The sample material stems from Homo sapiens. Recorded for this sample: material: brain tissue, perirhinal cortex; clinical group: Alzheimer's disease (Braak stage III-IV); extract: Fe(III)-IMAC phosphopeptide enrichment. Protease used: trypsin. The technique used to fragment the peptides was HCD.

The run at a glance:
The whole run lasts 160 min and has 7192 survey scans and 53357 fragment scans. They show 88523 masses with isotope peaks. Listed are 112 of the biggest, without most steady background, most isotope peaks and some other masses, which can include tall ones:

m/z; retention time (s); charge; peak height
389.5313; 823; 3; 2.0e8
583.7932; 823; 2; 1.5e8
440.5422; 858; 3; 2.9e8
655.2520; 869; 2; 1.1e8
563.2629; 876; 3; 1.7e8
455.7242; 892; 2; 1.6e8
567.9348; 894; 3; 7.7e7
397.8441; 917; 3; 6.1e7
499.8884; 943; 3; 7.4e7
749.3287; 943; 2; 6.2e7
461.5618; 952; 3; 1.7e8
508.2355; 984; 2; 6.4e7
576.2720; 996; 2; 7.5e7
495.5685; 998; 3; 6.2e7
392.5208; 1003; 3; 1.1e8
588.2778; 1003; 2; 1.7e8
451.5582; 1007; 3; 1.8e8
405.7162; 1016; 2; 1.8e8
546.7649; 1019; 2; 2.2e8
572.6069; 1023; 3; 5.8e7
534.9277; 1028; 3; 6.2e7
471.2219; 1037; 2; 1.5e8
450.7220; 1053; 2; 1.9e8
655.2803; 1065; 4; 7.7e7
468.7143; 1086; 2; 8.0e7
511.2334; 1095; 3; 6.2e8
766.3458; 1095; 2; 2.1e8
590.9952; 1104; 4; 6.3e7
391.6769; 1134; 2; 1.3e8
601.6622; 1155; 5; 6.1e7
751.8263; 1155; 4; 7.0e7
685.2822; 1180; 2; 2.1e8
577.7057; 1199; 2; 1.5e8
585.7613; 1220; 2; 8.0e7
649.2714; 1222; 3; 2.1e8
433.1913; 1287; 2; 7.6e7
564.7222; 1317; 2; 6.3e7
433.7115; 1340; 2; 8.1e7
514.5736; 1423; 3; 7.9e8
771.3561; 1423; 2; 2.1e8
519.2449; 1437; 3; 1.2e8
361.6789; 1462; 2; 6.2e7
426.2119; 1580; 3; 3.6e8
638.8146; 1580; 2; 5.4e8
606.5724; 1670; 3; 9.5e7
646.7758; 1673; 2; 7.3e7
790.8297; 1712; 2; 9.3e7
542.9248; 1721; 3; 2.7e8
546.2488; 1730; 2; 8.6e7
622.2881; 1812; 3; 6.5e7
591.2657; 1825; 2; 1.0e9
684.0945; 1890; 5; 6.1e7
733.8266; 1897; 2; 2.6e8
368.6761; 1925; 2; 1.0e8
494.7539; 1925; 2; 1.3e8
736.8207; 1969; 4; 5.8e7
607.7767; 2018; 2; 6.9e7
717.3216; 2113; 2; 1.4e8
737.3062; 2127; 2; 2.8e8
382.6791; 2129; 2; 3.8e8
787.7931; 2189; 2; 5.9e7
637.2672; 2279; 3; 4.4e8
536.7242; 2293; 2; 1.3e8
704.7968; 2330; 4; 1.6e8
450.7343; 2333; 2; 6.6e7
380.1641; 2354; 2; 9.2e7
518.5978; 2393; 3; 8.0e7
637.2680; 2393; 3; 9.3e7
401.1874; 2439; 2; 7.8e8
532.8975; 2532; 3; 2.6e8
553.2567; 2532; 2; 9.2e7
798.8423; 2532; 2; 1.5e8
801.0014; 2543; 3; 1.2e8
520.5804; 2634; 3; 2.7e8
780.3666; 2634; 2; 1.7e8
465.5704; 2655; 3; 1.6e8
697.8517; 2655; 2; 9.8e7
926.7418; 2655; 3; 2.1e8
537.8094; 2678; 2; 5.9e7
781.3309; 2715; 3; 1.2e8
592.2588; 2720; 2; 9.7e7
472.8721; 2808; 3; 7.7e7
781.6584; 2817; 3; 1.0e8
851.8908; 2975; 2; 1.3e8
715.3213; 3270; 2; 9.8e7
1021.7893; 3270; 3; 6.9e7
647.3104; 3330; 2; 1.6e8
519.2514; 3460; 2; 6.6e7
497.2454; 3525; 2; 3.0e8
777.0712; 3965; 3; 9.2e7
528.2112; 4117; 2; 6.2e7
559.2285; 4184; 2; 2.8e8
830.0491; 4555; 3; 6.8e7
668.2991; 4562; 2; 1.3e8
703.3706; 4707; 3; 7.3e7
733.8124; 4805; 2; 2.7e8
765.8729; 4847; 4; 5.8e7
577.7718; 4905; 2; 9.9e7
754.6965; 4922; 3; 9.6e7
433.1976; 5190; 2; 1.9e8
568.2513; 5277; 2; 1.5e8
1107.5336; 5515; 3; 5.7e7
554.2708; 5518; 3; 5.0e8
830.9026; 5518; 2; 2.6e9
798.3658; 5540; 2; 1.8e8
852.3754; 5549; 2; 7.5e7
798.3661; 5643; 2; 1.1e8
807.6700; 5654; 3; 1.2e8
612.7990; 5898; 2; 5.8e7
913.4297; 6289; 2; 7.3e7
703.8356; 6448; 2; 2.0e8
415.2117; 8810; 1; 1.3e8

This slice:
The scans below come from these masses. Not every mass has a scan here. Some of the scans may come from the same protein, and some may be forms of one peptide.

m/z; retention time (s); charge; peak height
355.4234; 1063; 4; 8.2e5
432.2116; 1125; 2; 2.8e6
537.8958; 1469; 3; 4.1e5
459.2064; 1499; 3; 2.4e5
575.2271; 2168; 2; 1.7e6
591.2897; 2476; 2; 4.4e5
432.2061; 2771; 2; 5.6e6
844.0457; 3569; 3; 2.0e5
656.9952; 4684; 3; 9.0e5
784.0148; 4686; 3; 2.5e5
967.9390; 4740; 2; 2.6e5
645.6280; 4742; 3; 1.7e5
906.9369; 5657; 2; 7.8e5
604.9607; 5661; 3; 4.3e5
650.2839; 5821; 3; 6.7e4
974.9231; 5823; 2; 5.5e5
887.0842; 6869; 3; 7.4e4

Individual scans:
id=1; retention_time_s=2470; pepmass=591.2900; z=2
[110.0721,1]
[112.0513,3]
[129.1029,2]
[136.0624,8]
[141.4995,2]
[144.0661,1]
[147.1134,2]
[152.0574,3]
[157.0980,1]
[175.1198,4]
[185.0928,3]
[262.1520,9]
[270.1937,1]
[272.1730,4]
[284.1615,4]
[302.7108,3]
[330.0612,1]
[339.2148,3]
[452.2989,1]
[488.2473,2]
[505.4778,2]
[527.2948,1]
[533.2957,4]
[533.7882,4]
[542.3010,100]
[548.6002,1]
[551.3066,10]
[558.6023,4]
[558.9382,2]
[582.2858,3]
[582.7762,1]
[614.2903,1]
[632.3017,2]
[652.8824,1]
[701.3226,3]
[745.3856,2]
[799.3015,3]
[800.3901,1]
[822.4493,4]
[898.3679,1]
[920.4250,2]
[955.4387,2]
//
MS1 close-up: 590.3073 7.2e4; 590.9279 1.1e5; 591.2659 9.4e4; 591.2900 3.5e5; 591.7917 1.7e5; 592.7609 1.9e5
Proposed peptides: {"RLS(ph)LGSPESR": "99%"}
Ions assigned: precursor-H3PO4++ at 542.30 | y2 at 262.15 | y1 at 175.12 | b8-H3PO4 at 822.45 | precursor-H2O++ at 582.29 | int(SP) at 185.09 | b3-H3PO4 at 339.21 | y7 at 745.39 | y6 at 632.30 | b8 at 920.43 | y4 at 488.25 | b2 at 270.19 | precursor-NH3++ at 582.78 | int(SP-CO) at 157.10 | y6-H2O at 614.29 | b4-H3PO4 at 452.30

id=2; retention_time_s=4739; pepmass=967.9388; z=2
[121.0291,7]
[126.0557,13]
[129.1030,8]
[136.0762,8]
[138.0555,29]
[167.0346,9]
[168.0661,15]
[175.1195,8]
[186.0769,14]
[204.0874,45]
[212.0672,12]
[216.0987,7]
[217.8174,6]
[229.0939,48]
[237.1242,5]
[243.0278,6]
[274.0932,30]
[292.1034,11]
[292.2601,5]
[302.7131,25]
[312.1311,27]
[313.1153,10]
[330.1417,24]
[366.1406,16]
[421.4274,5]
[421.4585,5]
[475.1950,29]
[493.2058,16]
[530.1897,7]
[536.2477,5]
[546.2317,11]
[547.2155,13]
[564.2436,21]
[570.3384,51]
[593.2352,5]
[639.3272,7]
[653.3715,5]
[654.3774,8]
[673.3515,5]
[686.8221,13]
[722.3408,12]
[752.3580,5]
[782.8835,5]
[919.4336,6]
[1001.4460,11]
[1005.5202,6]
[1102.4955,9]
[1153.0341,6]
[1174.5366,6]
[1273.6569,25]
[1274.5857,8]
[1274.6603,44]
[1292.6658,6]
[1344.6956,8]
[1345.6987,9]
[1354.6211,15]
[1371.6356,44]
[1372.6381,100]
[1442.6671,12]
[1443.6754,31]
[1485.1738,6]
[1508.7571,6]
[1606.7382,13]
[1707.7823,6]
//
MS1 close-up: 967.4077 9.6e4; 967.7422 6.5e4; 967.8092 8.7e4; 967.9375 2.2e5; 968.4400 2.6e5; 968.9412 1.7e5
Proposed peptides: {"NNTYAPTATSYT(ph)PNLAR": "90%", "NNTYAPTATS(ph)YTPNLAR": "5%"}
Ions assigned, assuming the first: y5 at 570.34 | b2 at 229.09 | y12 at 1371.64 | b4-H2O at 475.20 | b3-H2O at 312.13 | y12-H3PO4 at 1273.66 | b3 at 330.14 | b5 at 564.24 | b4 at 493.21 | b5-NH3 at 547.22 | y13 at 1442.67 | b2-NH3 at 212.07 | y8 at 1001.45 | b5-H2O at 546.23 | b3-NH3 at 313.12 | y13-H3PO4 isotope at 1345.70 | y9 at 1102.50 | immonium Y at 136.08 | y1 at 175.12 | y11 at 1274.59 | y13-H3PO4 at 1344.70 | int(NT) at 216.10 | a5 at 536.25 | y6-H3PO4 at 653.37

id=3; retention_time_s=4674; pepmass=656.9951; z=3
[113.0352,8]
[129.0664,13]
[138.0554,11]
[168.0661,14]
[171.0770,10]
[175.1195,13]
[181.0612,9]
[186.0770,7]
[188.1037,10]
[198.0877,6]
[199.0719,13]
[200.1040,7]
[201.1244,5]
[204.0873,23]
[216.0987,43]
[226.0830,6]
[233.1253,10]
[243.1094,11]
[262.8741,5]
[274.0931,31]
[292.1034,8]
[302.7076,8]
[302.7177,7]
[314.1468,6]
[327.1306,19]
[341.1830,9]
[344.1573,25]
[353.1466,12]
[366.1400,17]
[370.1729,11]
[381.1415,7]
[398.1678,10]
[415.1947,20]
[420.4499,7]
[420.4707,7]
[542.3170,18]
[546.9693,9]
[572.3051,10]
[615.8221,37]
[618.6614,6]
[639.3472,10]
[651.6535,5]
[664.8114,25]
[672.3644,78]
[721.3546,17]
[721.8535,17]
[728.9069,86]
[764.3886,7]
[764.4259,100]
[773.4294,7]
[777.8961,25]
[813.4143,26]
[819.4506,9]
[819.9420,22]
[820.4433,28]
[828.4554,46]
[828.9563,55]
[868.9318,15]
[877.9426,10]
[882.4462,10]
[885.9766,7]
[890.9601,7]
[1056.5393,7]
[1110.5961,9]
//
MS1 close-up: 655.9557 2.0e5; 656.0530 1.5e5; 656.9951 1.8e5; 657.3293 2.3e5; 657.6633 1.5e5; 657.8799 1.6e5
Proposed peptides: {"TNQAILSQLYQS(ph)PNRR": "98%"}
Ions assigned: y13-H3PO4++ at 764.43 | y12-H3PO4++ at 728.91 | y11-H3PO4++ at 672.36 | y14-H3PO4++ isotope at 828.96 | y14-H3PO4++ at 828.46 | b2 at 216.10 | y10-H3PO4++ at 615.82 | y13++ at 813.41 | b3 at 344.16 | y10++ at 664.81 | y12++ at 777.90 | b4 at 415.19 | b3-NH3 at 327.13 | y4 at 542.32 | y11++ isotope at 721.85 | y11++ at 721.35 | y14-NH3++ at 868.93 | y1 at 175.12 | b2-NH3 at 199.07 | int(NQ) at 243.11 | y9-H3PO4++ at 572.31 | a2 at 188.10 | b4-NH3 at 398.17 | int(QA) at 200.10 | int(NQA) at 314.15 | b2-H2O at 198.09 | int(LS) at 201.12

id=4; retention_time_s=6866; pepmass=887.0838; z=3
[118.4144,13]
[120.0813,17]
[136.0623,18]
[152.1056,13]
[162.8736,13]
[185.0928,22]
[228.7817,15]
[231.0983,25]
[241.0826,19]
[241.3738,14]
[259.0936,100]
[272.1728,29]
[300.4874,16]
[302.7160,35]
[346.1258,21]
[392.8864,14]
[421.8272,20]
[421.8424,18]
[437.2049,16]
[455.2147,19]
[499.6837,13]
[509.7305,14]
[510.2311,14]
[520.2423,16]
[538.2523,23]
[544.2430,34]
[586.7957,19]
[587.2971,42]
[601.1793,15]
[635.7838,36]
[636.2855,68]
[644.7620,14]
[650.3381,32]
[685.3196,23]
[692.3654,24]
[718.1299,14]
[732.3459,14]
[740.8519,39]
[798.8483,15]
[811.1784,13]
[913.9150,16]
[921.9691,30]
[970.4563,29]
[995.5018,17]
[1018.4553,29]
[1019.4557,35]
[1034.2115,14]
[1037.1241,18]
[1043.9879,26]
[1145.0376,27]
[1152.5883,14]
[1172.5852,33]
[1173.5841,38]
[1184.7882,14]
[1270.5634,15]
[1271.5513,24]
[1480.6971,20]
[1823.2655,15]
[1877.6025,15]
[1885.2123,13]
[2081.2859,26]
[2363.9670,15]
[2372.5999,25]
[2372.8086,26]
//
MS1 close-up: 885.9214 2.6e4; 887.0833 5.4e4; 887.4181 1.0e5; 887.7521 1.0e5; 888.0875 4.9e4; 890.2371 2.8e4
Proposed peptides: {"EEITTFIDETPLPSPTAS(ph)PGHSPR": "40%", "EEITTFIDETPLPS(ph)PTASPGHSPR": "15%", "EEITTFIDETPLPSPT(ph)ASPGHSPR": "5%"}
Ions assigned, assuming the first: b2 at 259.09 | y14++ at 740.85 | y12-H3PO4 isotope at 1173.58 | y12++ at 635.78 | y12-H3PO4 at 1172.59 | y6 at 650.34 | y2 at 272.17 | a2 at 231.10 | int(DET) at 346.13 | y14 at 1480.70 | b2-H2O at 241.08 | b4-H2O at 455.21 | y12-H3PO4++ at 586.80 | immonium F at 120.08 | y12 at 1270.56 | y14-NH3++ at 732.35

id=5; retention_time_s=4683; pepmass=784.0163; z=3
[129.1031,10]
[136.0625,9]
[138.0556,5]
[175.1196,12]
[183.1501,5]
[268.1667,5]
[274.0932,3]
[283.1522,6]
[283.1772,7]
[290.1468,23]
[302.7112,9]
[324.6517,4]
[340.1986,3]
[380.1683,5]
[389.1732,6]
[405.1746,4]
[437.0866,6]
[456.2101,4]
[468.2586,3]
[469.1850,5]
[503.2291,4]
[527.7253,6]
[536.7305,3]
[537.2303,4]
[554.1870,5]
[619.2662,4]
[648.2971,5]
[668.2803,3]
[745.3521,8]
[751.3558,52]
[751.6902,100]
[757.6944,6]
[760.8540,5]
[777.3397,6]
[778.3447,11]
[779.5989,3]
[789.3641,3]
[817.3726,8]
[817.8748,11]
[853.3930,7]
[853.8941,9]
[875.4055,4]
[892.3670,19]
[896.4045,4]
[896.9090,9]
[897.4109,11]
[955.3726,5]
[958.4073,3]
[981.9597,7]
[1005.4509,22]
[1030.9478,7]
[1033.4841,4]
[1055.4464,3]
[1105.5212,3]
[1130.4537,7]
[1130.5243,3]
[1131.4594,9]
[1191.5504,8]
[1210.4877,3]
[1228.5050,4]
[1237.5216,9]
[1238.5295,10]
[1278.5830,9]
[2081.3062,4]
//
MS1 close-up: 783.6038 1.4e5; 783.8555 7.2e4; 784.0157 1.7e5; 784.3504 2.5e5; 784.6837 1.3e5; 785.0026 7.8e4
Proposed peptides: {"RGS(ph)ISSMSSVSSVLDEKDDDR": "55%", "RGSIS(ph)SMSSVSSVLDEKDDDR": "20%", "RGSISS(ph)MSSVSSVLDEKDDDR": "20%"}
Ions assigned, assuming the first: precursor-H3PO4+++ isotope at 751.69 | precursor-H3PO4+++ at 751.36 | y2 at 290.15 | y8 at 1005.45 | y7 at 892.37 | y1 at 175.12 | precursor-NH3+++ at 778.34 | y11 at 1278.58 | y10 at 1191.55 | b19++ at 1030.95 | b19-H3PO4++ at 981.96 | y6 at 777.34 | b10-H2O++ at 527.73 | y6++ at 389.17 | b3-H3PO4 at 283.15 | y5 at 648.30 | y6-H2O++ at 380.17 | b9-H2O at 955.37 | y3 at 405.17 | y5++ at 324.65 | y8++ at 503.23 | b9-H3PO4 at 875.41 | b12-H2O at 1228.51 | b10++ isotope at 537.23 | b10++ at 536.73 | b6 at 668.28

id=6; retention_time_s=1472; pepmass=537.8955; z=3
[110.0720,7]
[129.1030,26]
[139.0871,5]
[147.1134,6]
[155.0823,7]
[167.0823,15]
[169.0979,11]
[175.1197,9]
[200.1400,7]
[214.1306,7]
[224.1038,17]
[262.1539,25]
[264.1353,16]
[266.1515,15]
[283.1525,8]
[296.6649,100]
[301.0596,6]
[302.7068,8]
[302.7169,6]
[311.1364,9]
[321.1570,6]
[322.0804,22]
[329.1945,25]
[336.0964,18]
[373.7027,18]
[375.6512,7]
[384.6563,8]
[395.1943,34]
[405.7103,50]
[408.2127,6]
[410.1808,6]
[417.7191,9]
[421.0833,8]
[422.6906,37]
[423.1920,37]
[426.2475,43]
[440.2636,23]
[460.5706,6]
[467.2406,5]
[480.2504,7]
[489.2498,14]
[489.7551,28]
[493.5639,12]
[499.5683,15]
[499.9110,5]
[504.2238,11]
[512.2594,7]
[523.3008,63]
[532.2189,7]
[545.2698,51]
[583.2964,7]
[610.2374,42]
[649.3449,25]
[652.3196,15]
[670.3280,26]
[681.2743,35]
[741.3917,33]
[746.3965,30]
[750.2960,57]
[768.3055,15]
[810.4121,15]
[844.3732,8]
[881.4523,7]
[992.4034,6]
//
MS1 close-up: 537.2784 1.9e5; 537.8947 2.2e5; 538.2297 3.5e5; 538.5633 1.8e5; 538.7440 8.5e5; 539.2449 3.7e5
Proposed peptides: {"RGS(ph)SAAASPGS(ph)PPPGR": "60%", "RGSS(ph)AAASPGS(ph)PPPGR": "40%"}
Ions assigned, assuming the first: y6-H3PO4++ at 296.66 | y5 at 523.30 | b8-H2O at 750.30 | y4 at 426.25 | b6 at 610.24 | y8++ isotope at 423.19 | y8++ at 422.69 | b7 at 681.27 | y8-H3PO4 at 746.40 | b8-H3PO4 at 670.33 | y7-H3PO4 at 649.34 | y3 at 329.19 | y5++ at 262.15 | int(PGS(ph)) at 322.08 | y8-H3PO4++ at 373.70 | b8 at 768.31 | y1 at 175.12 | b8++ at 384.66 | b3-H3PO4 at 283.15 | y8 at 844.37 | b2 at 214.13 | int(PG) at 155.08 | b6-H3PO4 at 512.26 | precursor-NH3+++ at 532.22 | b7-H3PO4 at 583.30 | b8-H2O++ at 375.65

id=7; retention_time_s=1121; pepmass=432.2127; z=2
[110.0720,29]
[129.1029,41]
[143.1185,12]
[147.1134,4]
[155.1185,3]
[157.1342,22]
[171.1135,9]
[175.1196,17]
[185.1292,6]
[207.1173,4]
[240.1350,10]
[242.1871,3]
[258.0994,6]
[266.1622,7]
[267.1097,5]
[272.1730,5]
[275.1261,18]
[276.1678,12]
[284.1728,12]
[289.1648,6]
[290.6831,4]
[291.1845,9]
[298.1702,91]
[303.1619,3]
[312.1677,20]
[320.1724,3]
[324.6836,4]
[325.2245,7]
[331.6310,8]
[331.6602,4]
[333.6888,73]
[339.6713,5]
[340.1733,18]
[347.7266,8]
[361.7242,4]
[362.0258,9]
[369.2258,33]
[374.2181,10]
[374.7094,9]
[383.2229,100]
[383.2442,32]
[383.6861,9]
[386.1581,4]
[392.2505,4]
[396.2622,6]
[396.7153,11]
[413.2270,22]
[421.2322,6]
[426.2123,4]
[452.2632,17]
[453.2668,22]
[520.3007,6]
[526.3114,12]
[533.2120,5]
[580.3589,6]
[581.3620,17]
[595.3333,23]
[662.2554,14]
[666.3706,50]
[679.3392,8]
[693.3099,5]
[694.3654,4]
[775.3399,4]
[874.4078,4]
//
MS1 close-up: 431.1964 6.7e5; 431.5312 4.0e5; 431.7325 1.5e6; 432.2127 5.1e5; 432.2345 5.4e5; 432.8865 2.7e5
Proposed peptides: {"VAS(ph)LHTR": "99%"}
Ions assigned: precursor-H3PO4++ at 383.22 | y5-H3PO4++ at 298.17 | y6-H3PO4++ at 333.69 | y6-H3PO4 at 666.37 | immonium H at 110.07 | y5-H3PO4 at 595.33 | y3 at 413.23 | y1 at 175.12 | a2 at 143.12 | y2 at 276.17 | y4 at 526.31 | b3-H3PO4 at 240.14 | b2 at 171.11 | y5 at 693.31
Probably co-isolated: HHEEEIVHHK/3 at m/z 432.22, with y1 at 147.11 | b2 at 275.13 | y2 at 284.17 | y3 at 421.23 | y4 at 520.30 | b4 at 533.21 | b5 at 662.26 | b6 at 775.34 | b7 at 874.41

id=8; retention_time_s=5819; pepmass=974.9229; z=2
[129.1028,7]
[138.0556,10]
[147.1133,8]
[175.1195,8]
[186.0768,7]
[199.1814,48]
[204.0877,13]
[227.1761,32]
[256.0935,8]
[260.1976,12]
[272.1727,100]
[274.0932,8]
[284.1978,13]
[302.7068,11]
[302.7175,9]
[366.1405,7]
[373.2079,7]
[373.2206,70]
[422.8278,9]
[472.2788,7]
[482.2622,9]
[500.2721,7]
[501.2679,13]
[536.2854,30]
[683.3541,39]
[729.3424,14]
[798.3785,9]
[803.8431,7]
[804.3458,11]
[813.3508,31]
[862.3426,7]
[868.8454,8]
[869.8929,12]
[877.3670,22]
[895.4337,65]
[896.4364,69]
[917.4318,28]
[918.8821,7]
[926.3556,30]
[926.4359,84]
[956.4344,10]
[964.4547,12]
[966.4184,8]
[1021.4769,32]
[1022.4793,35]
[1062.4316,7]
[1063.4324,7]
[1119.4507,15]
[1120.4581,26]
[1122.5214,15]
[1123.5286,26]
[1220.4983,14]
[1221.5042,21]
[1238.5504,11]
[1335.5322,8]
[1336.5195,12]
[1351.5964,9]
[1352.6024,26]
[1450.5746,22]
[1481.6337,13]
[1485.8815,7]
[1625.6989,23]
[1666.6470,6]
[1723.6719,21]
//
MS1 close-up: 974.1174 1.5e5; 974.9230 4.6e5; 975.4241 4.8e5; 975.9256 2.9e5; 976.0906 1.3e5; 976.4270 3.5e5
Proposed peptides: {"LLGSENDTGS(ph)PDFYTPR": "99%"}
Ions assigned: y2 at 272.17 | y3 at 373.22 | y7 isotope at 896.44 | y7 at 895.43 | a2 at 199.18 | y5 at 683.35 | y9-H3PO4 isotope at 1022.48 | b2 at 227.18 | y9-H3PO4 at 1021.48 | y4 at 536.29 | y10-H3PO4 at 1122.52 | y9 at 1119.45 | b7 at 729.34 | y10 at 1220.50 | b3 at 284.20 | y8-H3PO4 at 964.45 | b10-H3PO4 at 956.43 | y6 at 798.38 | y12-H3PO4 at 1351.60 | b5-H2O at 482.26 | precursor-NH3++ at 966.42 | y11 at 1335.53 | y1 at 175.12 | y8 isotope at 1063.43 | b5 at 500.27 | a5 at 472.28 | y8 at 1062.43

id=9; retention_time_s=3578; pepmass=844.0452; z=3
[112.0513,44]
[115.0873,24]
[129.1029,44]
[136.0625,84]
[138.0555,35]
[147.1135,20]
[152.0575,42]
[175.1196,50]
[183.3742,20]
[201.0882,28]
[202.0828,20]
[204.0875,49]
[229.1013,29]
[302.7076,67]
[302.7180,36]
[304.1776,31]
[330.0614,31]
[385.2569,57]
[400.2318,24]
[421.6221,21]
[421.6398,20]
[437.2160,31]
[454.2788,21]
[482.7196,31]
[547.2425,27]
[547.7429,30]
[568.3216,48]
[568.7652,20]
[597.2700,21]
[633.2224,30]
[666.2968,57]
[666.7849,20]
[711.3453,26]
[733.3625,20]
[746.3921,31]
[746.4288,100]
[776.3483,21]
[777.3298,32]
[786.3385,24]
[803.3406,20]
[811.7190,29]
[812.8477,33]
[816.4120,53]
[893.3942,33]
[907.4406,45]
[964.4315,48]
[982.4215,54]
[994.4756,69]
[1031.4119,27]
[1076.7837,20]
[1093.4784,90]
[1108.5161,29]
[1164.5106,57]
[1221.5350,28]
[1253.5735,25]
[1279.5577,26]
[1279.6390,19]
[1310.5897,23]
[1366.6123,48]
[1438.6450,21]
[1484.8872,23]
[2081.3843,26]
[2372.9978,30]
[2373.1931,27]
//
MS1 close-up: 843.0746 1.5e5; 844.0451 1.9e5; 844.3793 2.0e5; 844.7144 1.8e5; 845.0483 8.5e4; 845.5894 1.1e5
Proposed peptides: {"RFPSTGSC(cam)AEAGGGSNSLQNS(ph)PIR": "99%"}
Ions assigned: b10 at 1093.48 | y8 at 994.48 | y5 at 666.30 | b11 at 1164.51 | y3 at 385.26 | y1 at 175.12 | b9 at 964.43 | y5-H3PO4 at 568.32 | y13 at 1366.61 | y7 at 907.44 | b8 at 893.39 | y6-NH3 at 777.33 | b2 at 304.18 | b9++ at 482.72 | b10++ isotope at 547.74 | y9 at 1108.52 | b12 at 1221.54 | b10++ at 547.24 | y4-H3PO4 at 454.28 | y6-H2O at 776.35 | int(GGS) at 202.08 | b7 at 733.36 | b17-H2O++ at 803.34

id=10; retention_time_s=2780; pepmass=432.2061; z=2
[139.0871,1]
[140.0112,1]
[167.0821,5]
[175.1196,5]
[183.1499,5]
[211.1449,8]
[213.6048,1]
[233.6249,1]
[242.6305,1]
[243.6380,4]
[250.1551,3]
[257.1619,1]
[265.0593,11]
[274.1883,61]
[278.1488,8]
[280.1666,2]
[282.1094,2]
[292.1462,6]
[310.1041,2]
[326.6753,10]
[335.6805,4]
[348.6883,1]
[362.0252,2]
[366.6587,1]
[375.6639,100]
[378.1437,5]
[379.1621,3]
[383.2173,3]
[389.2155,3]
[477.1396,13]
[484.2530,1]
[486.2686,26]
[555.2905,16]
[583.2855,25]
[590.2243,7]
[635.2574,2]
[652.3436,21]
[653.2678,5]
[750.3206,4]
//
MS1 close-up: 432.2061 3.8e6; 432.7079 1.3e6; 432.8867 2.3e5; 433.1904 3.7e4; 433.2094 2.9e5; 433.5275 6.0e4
Proposed peptides: {"LPS(ph)PDVR": "99%"}
Ions assigned: y6++ at 375.66 | y2 at 274.19 | y4 at 486.27 | y6-H3PO4 at 652.34 | y5-H3PO4 at 555.29 | int(PS(ph)PD) at 477.14 | int(PS(ph)) at 265.06 | y6-H3PO4++ at 326.68 | b2 at 211.14 | y5-H3PO4++ at 278.15 | b5 at 590.22 | y1 at 175.12 | b3 at 378.14 | y5 at 653.27 | a2 at 183.15 | y6 at 750.32 | y4++ at 243.64 | y3 at 389.22 | precursor-H3PO4++ at 383.22 | b3-H3PO4 at 280.17 | y5-H2O at 635.26 | y6-H2O++ at 366.66 | y2-NH3 at 257.16

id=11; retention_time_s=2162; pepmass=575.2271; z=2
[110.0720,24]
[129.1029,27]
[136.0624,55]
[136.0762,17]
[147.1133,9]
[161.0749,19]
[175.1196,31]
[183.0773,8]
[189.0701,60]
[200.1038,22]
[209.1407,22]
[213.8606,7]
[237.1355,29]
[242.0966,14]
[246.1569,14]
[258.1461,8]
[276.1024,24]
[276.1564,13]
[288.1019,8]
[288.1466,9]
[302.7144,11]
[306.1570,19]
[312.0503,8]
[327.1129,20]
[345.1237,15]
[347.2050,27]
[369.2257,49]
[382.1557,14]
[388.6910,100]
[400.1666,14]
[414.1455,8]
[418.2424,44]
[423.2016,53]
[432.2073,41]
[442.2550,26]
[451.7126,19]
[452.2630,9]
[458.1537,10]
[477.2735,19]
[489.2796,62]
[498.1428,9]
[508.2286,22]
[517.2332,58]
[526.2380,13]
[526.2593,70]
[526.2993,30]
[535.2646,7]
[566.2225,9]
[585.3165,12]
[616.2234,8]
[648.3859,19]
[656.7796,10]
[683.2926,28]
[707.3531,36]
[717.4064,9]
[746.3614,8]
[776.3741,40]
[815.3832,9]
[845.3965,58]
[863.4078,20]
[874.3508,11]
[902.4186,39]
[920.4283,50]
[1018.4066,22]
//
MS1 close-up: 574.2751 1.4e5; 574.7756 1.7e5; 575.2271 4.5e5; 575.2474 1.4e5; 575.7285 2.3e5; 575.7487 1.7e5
Proposed peptides: {"MGSS(ph)MSAATAR": "98%"}
Ions assigned: y8-H3PO4++ at 388.69 | y5 at 489.28 | b2 at 189.07 | y10-H3PO4 at 920.43 | y4 at 418.24 | y9-H3PO4++ at 432.21 | y8-H3PO4 at 776.37 | y7 at 707.35 | y1 at 175.12 | y3 at 347.21 | b3 at 276.10 | y10 at 1018.41 | y9-H3PO4 at 863.41 | a2 at 161.07 | b4-H3PO4 at 345.12 | y2 at 246.16 | precursor-H3PO4++ at 526.24 | y8 at 874.35 | precursor-H2O++ at 566.22

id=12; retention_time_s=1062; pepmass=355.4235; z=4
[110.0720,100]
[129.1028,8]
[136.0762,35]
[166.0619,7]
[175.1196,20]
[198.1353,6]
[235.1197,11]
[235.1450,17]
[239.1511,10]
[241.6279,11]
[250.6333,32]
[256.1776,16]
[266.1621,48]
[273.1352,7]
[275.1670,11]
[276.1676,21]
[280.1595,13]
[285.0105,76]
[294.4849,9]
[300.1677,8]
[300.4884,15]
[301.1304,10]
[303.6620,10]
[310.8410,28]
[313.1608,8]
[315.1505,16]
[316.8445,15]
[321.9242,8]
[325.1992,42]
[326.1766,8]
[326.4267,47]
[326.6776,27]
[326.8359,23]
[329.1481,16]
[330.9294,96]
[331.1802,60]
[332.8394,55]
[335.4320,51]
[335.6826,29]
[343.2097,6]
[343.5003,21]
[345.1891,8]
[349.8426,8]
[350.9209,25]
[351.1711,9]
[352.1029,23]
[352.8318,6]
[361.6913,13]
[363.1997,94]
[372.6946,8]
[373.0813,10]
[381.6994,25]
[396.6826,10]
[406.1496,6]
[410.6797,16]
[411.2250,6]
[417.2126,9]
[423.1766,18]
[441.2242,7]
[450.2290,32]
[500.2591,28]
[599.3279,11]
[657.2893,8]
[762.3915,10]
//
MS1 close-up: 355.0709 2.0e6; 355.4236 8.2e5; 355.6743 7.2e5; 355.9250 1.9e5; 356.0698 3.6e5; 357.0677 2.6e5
Proposed peptides: {"VRS(ph)PHYVHSTR": "99%"}
Ions assigned: immonium H at 110.07 | precursor-H3PO4++++ at 330.93 | y3 at 363.20 | precursor-H3PO4++++ isotope at 331.18 | y8+++ at 332.84 | b3-H3PO4 at 325.20 | immonium Y at 136.08 | y7++ at 450.23 | y4++ at 250.63 | y4 at 500.26 | y6++ at 381.70 | precursor-H2O++++ at 350.92 | y2 at 276.17 | y1 at 175.12 | b3 at 423.18 | b6++ at 410.68 | b2 at 256.18 | b5++ at 329.15 | y7+++ at 300.49 | b6-H3PO4++ at 361.69 | b5-H3PO4++ at 280.16 | y4-H2O++ at 241.63 | int(PH) at 235.12 | y5 at 599.33 | int(HY) at 301.13 | b2-NH3 at 239.15 | y6 at 762.39 | precursor-NH3++++ at 351.17 | b5 at 657.29 | y3-H2O at 345.19 | y5++ at 300.17 | y6-H2O++ at 372.69 | int(HY-CO) at 273.14 | y7-H2O++ at 441.22 | b7-H3PO4++ at 411.23 | b8+++ at 352.83 | b3-NH3 at 406.15

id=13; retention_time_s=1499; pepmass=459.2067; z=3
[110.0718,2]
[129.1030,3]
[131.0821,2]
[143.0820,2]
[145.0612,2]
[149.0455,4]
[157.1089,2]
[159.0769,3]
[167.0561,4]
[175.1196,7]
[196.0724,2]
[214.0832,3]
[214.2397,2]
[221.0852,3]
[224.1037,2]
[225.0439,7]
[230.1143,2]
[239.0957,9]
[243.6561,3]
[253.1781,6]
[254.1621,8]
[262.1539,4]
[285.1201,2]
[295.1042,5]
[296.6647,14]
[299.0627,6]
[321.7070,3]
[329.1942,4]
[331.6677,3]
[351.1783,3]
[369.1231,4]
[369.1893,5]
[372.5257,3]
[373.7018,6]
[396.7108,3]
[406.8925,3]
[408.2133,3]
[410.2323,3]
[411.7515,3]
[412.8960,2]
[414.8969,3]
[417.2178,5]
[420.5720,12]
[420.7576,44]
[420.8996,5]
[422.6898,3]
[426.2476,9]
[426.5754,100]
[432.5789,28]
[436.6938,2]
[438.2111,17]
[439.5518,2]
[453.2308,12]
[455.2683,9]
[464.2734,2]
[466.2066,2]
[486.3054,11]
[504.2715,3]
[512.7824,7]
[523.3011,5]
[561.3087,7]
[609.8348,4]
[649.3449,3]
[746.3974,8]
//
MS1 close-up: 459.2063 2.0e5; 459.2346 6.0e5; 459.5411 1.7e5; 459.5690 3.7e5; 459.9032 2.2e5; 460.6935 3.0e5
Proposed peptides: {"GSSAAASPGS(ph)PPPGR": "99%"}
Ions assigned: y6-H3PO4++ at 296.66 | y4 at 426.25 | y8-H3PO4 at 746.40 | y1 at 175.12 | y8-H3PO4++ at 373.70 | y9-H3PO4++ at 417.22 | y5 at 523.30 | y3 at 329.19 | y5++ at 262.15 | y8++ at 422.69 | y7-H3PO4 at 649.34 | b3-H2O at 214.08 | b4-H2O at 285.12 | y9++ at 466.21 | b2 at 145.06 | y1-H2O at 157.11

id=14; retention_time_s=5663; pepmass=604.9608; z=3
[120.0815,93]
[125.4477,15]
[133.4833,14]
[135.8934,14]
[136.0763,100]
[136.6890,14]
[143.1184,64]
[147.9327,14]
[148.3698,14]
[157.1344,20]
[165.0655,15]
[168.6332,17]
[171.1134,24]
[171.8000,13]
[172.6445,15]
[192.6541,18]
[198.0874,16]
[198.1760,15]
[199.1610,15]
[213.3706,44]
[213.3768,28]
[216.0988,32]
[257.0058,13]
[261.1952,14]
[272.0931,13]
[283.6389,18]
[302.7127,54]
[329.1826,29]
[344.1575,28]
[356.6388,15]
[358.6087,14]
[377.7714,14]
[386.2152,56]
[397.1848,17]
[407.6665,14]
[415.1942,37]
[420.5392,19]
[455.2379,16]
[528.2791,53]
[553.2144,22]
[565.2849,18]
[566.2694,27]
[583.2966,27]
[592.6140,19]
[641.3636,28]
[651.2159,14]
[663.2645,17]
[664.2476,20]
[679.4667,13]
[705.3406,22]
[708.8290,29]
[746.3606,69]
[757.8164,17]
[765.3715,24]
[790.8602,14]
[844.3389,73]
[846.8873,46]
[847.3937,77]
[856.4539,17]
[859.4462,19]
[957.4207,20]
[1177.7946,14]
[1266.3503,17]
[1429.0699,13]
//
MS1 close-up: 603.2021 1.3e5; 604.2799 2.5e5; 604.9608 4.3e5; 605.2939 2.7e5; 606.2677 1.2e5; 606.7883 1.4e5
Against scan 3, the neutral mass is about 156.10 Da lighter. The peaks in common include that scan's b2, b3 and b4. Moved by the same mass: that scan's y4 to 386.22 (y3 here).
Proposed peptides: {"TNQAILSQLYQS(ph)PNR": "99%"}
Ions assigned: immonium Y at 136.08 | y6 at 844.34 | y6-H3PO4 at 746.36 | y3 at 386.22 | b5 at 528.28 | b4 at 415.19 | b2 at 216.10 | int(LSQ) at 329.18 | b3 at 344.16 | b6 at 641.36 | y5-H3PO4 at 583.30 | y4 at 553.21 | y7 at 957.42 | y5-NH3 at 664.25 | y7-H3PO4 at 859.45 | b4-H2O at 397.18 | y5-H2O at 663.26 | b8 at 856.45 | y4-H3PO4 at 455.24 | b2-H2O at 198.09

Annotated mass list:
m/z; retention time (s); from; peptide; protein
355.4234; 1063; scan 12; VRS(ph)PHYVHSTR; FRMD4A
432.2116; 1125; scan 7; VAS(ph)LHTR; RBSN
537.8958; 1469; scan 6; RGS(ph)SAAASPGS(ph)PPPGR (site uncertain); STK32C
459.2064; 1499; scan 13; GSSAAASPGS(ph)PPPGR; STK32C
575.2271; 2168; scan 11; MGSS(ph)MSAATAR; STK32C
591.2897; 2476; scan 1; RLS(ph)LGSPESR; GPR162
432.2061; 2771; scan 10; LPS(ph)PDVR; C1orf198
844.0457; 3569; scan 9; RFPSTGSC(cam)AEAGGGSNSLQNS(ph)PIR; FRMD4A
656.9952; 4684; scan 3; TNQAILSQLYQS(ph)PNRR; ELAVL2
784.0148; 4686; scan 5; RGS(ph)ISSMSSVSSVLDEKDDDR (site uncertain); RBSN
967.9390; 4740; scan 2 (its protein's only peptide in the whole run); NNTYAPTATSYT(ph)PNLAR (site uncertain); GABRA1 (rests on one peptide)
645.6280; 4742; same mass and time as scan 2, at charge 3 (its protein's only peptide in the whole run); NNTYAPTATSYT(ph)PNLAR (site uncertain); GABRA1 (rests on one peptide)
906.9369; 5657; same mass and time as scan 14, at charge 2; TNQAILSQLYQS(ph)PNR; ELAVL2
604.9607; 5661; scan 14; TNQAILSQLYQS(ph)PNR; ELAVL2
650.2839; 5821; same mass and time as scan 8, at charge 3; LLGSENDTGS(ph)PDFYTPR; FRMD4A
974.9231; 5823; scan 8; LLGSENDTGS(ph)PDFYTPR; FRMD4A
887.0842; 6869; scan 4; EEITTFIDETPLPSPTAS(ph)PGHSPR (only a guess); GPR162, if the peptide is right

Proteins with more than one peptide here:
- Scans 3 and 14: 2 peptides of ELAV-like protein 2 (ELAVL2, Q12926). These scans cover residues 210-225 of its 359 residues.
- Scans 5 and 7: 2 peptides of Rabenosyn-5 (RBSN, Q9H1K0). These scans cover residues 228-248 and 539-545 of its 784 residues.
- Scans 6, 11 and 13: 3 peptides of Serine/threonine-protein kinase 32C (STK32C, Q86UX6). These scans cover residues 8-23 and 68-78 of its 486 residues.
- Scans 8, 9 and 12: 3 peptides of FERM domain-containing protein 4A (FRMD4A, Q9P2Q2). These scans cover residues 637-660, 679-689 and 718-734 of its 1039 residues.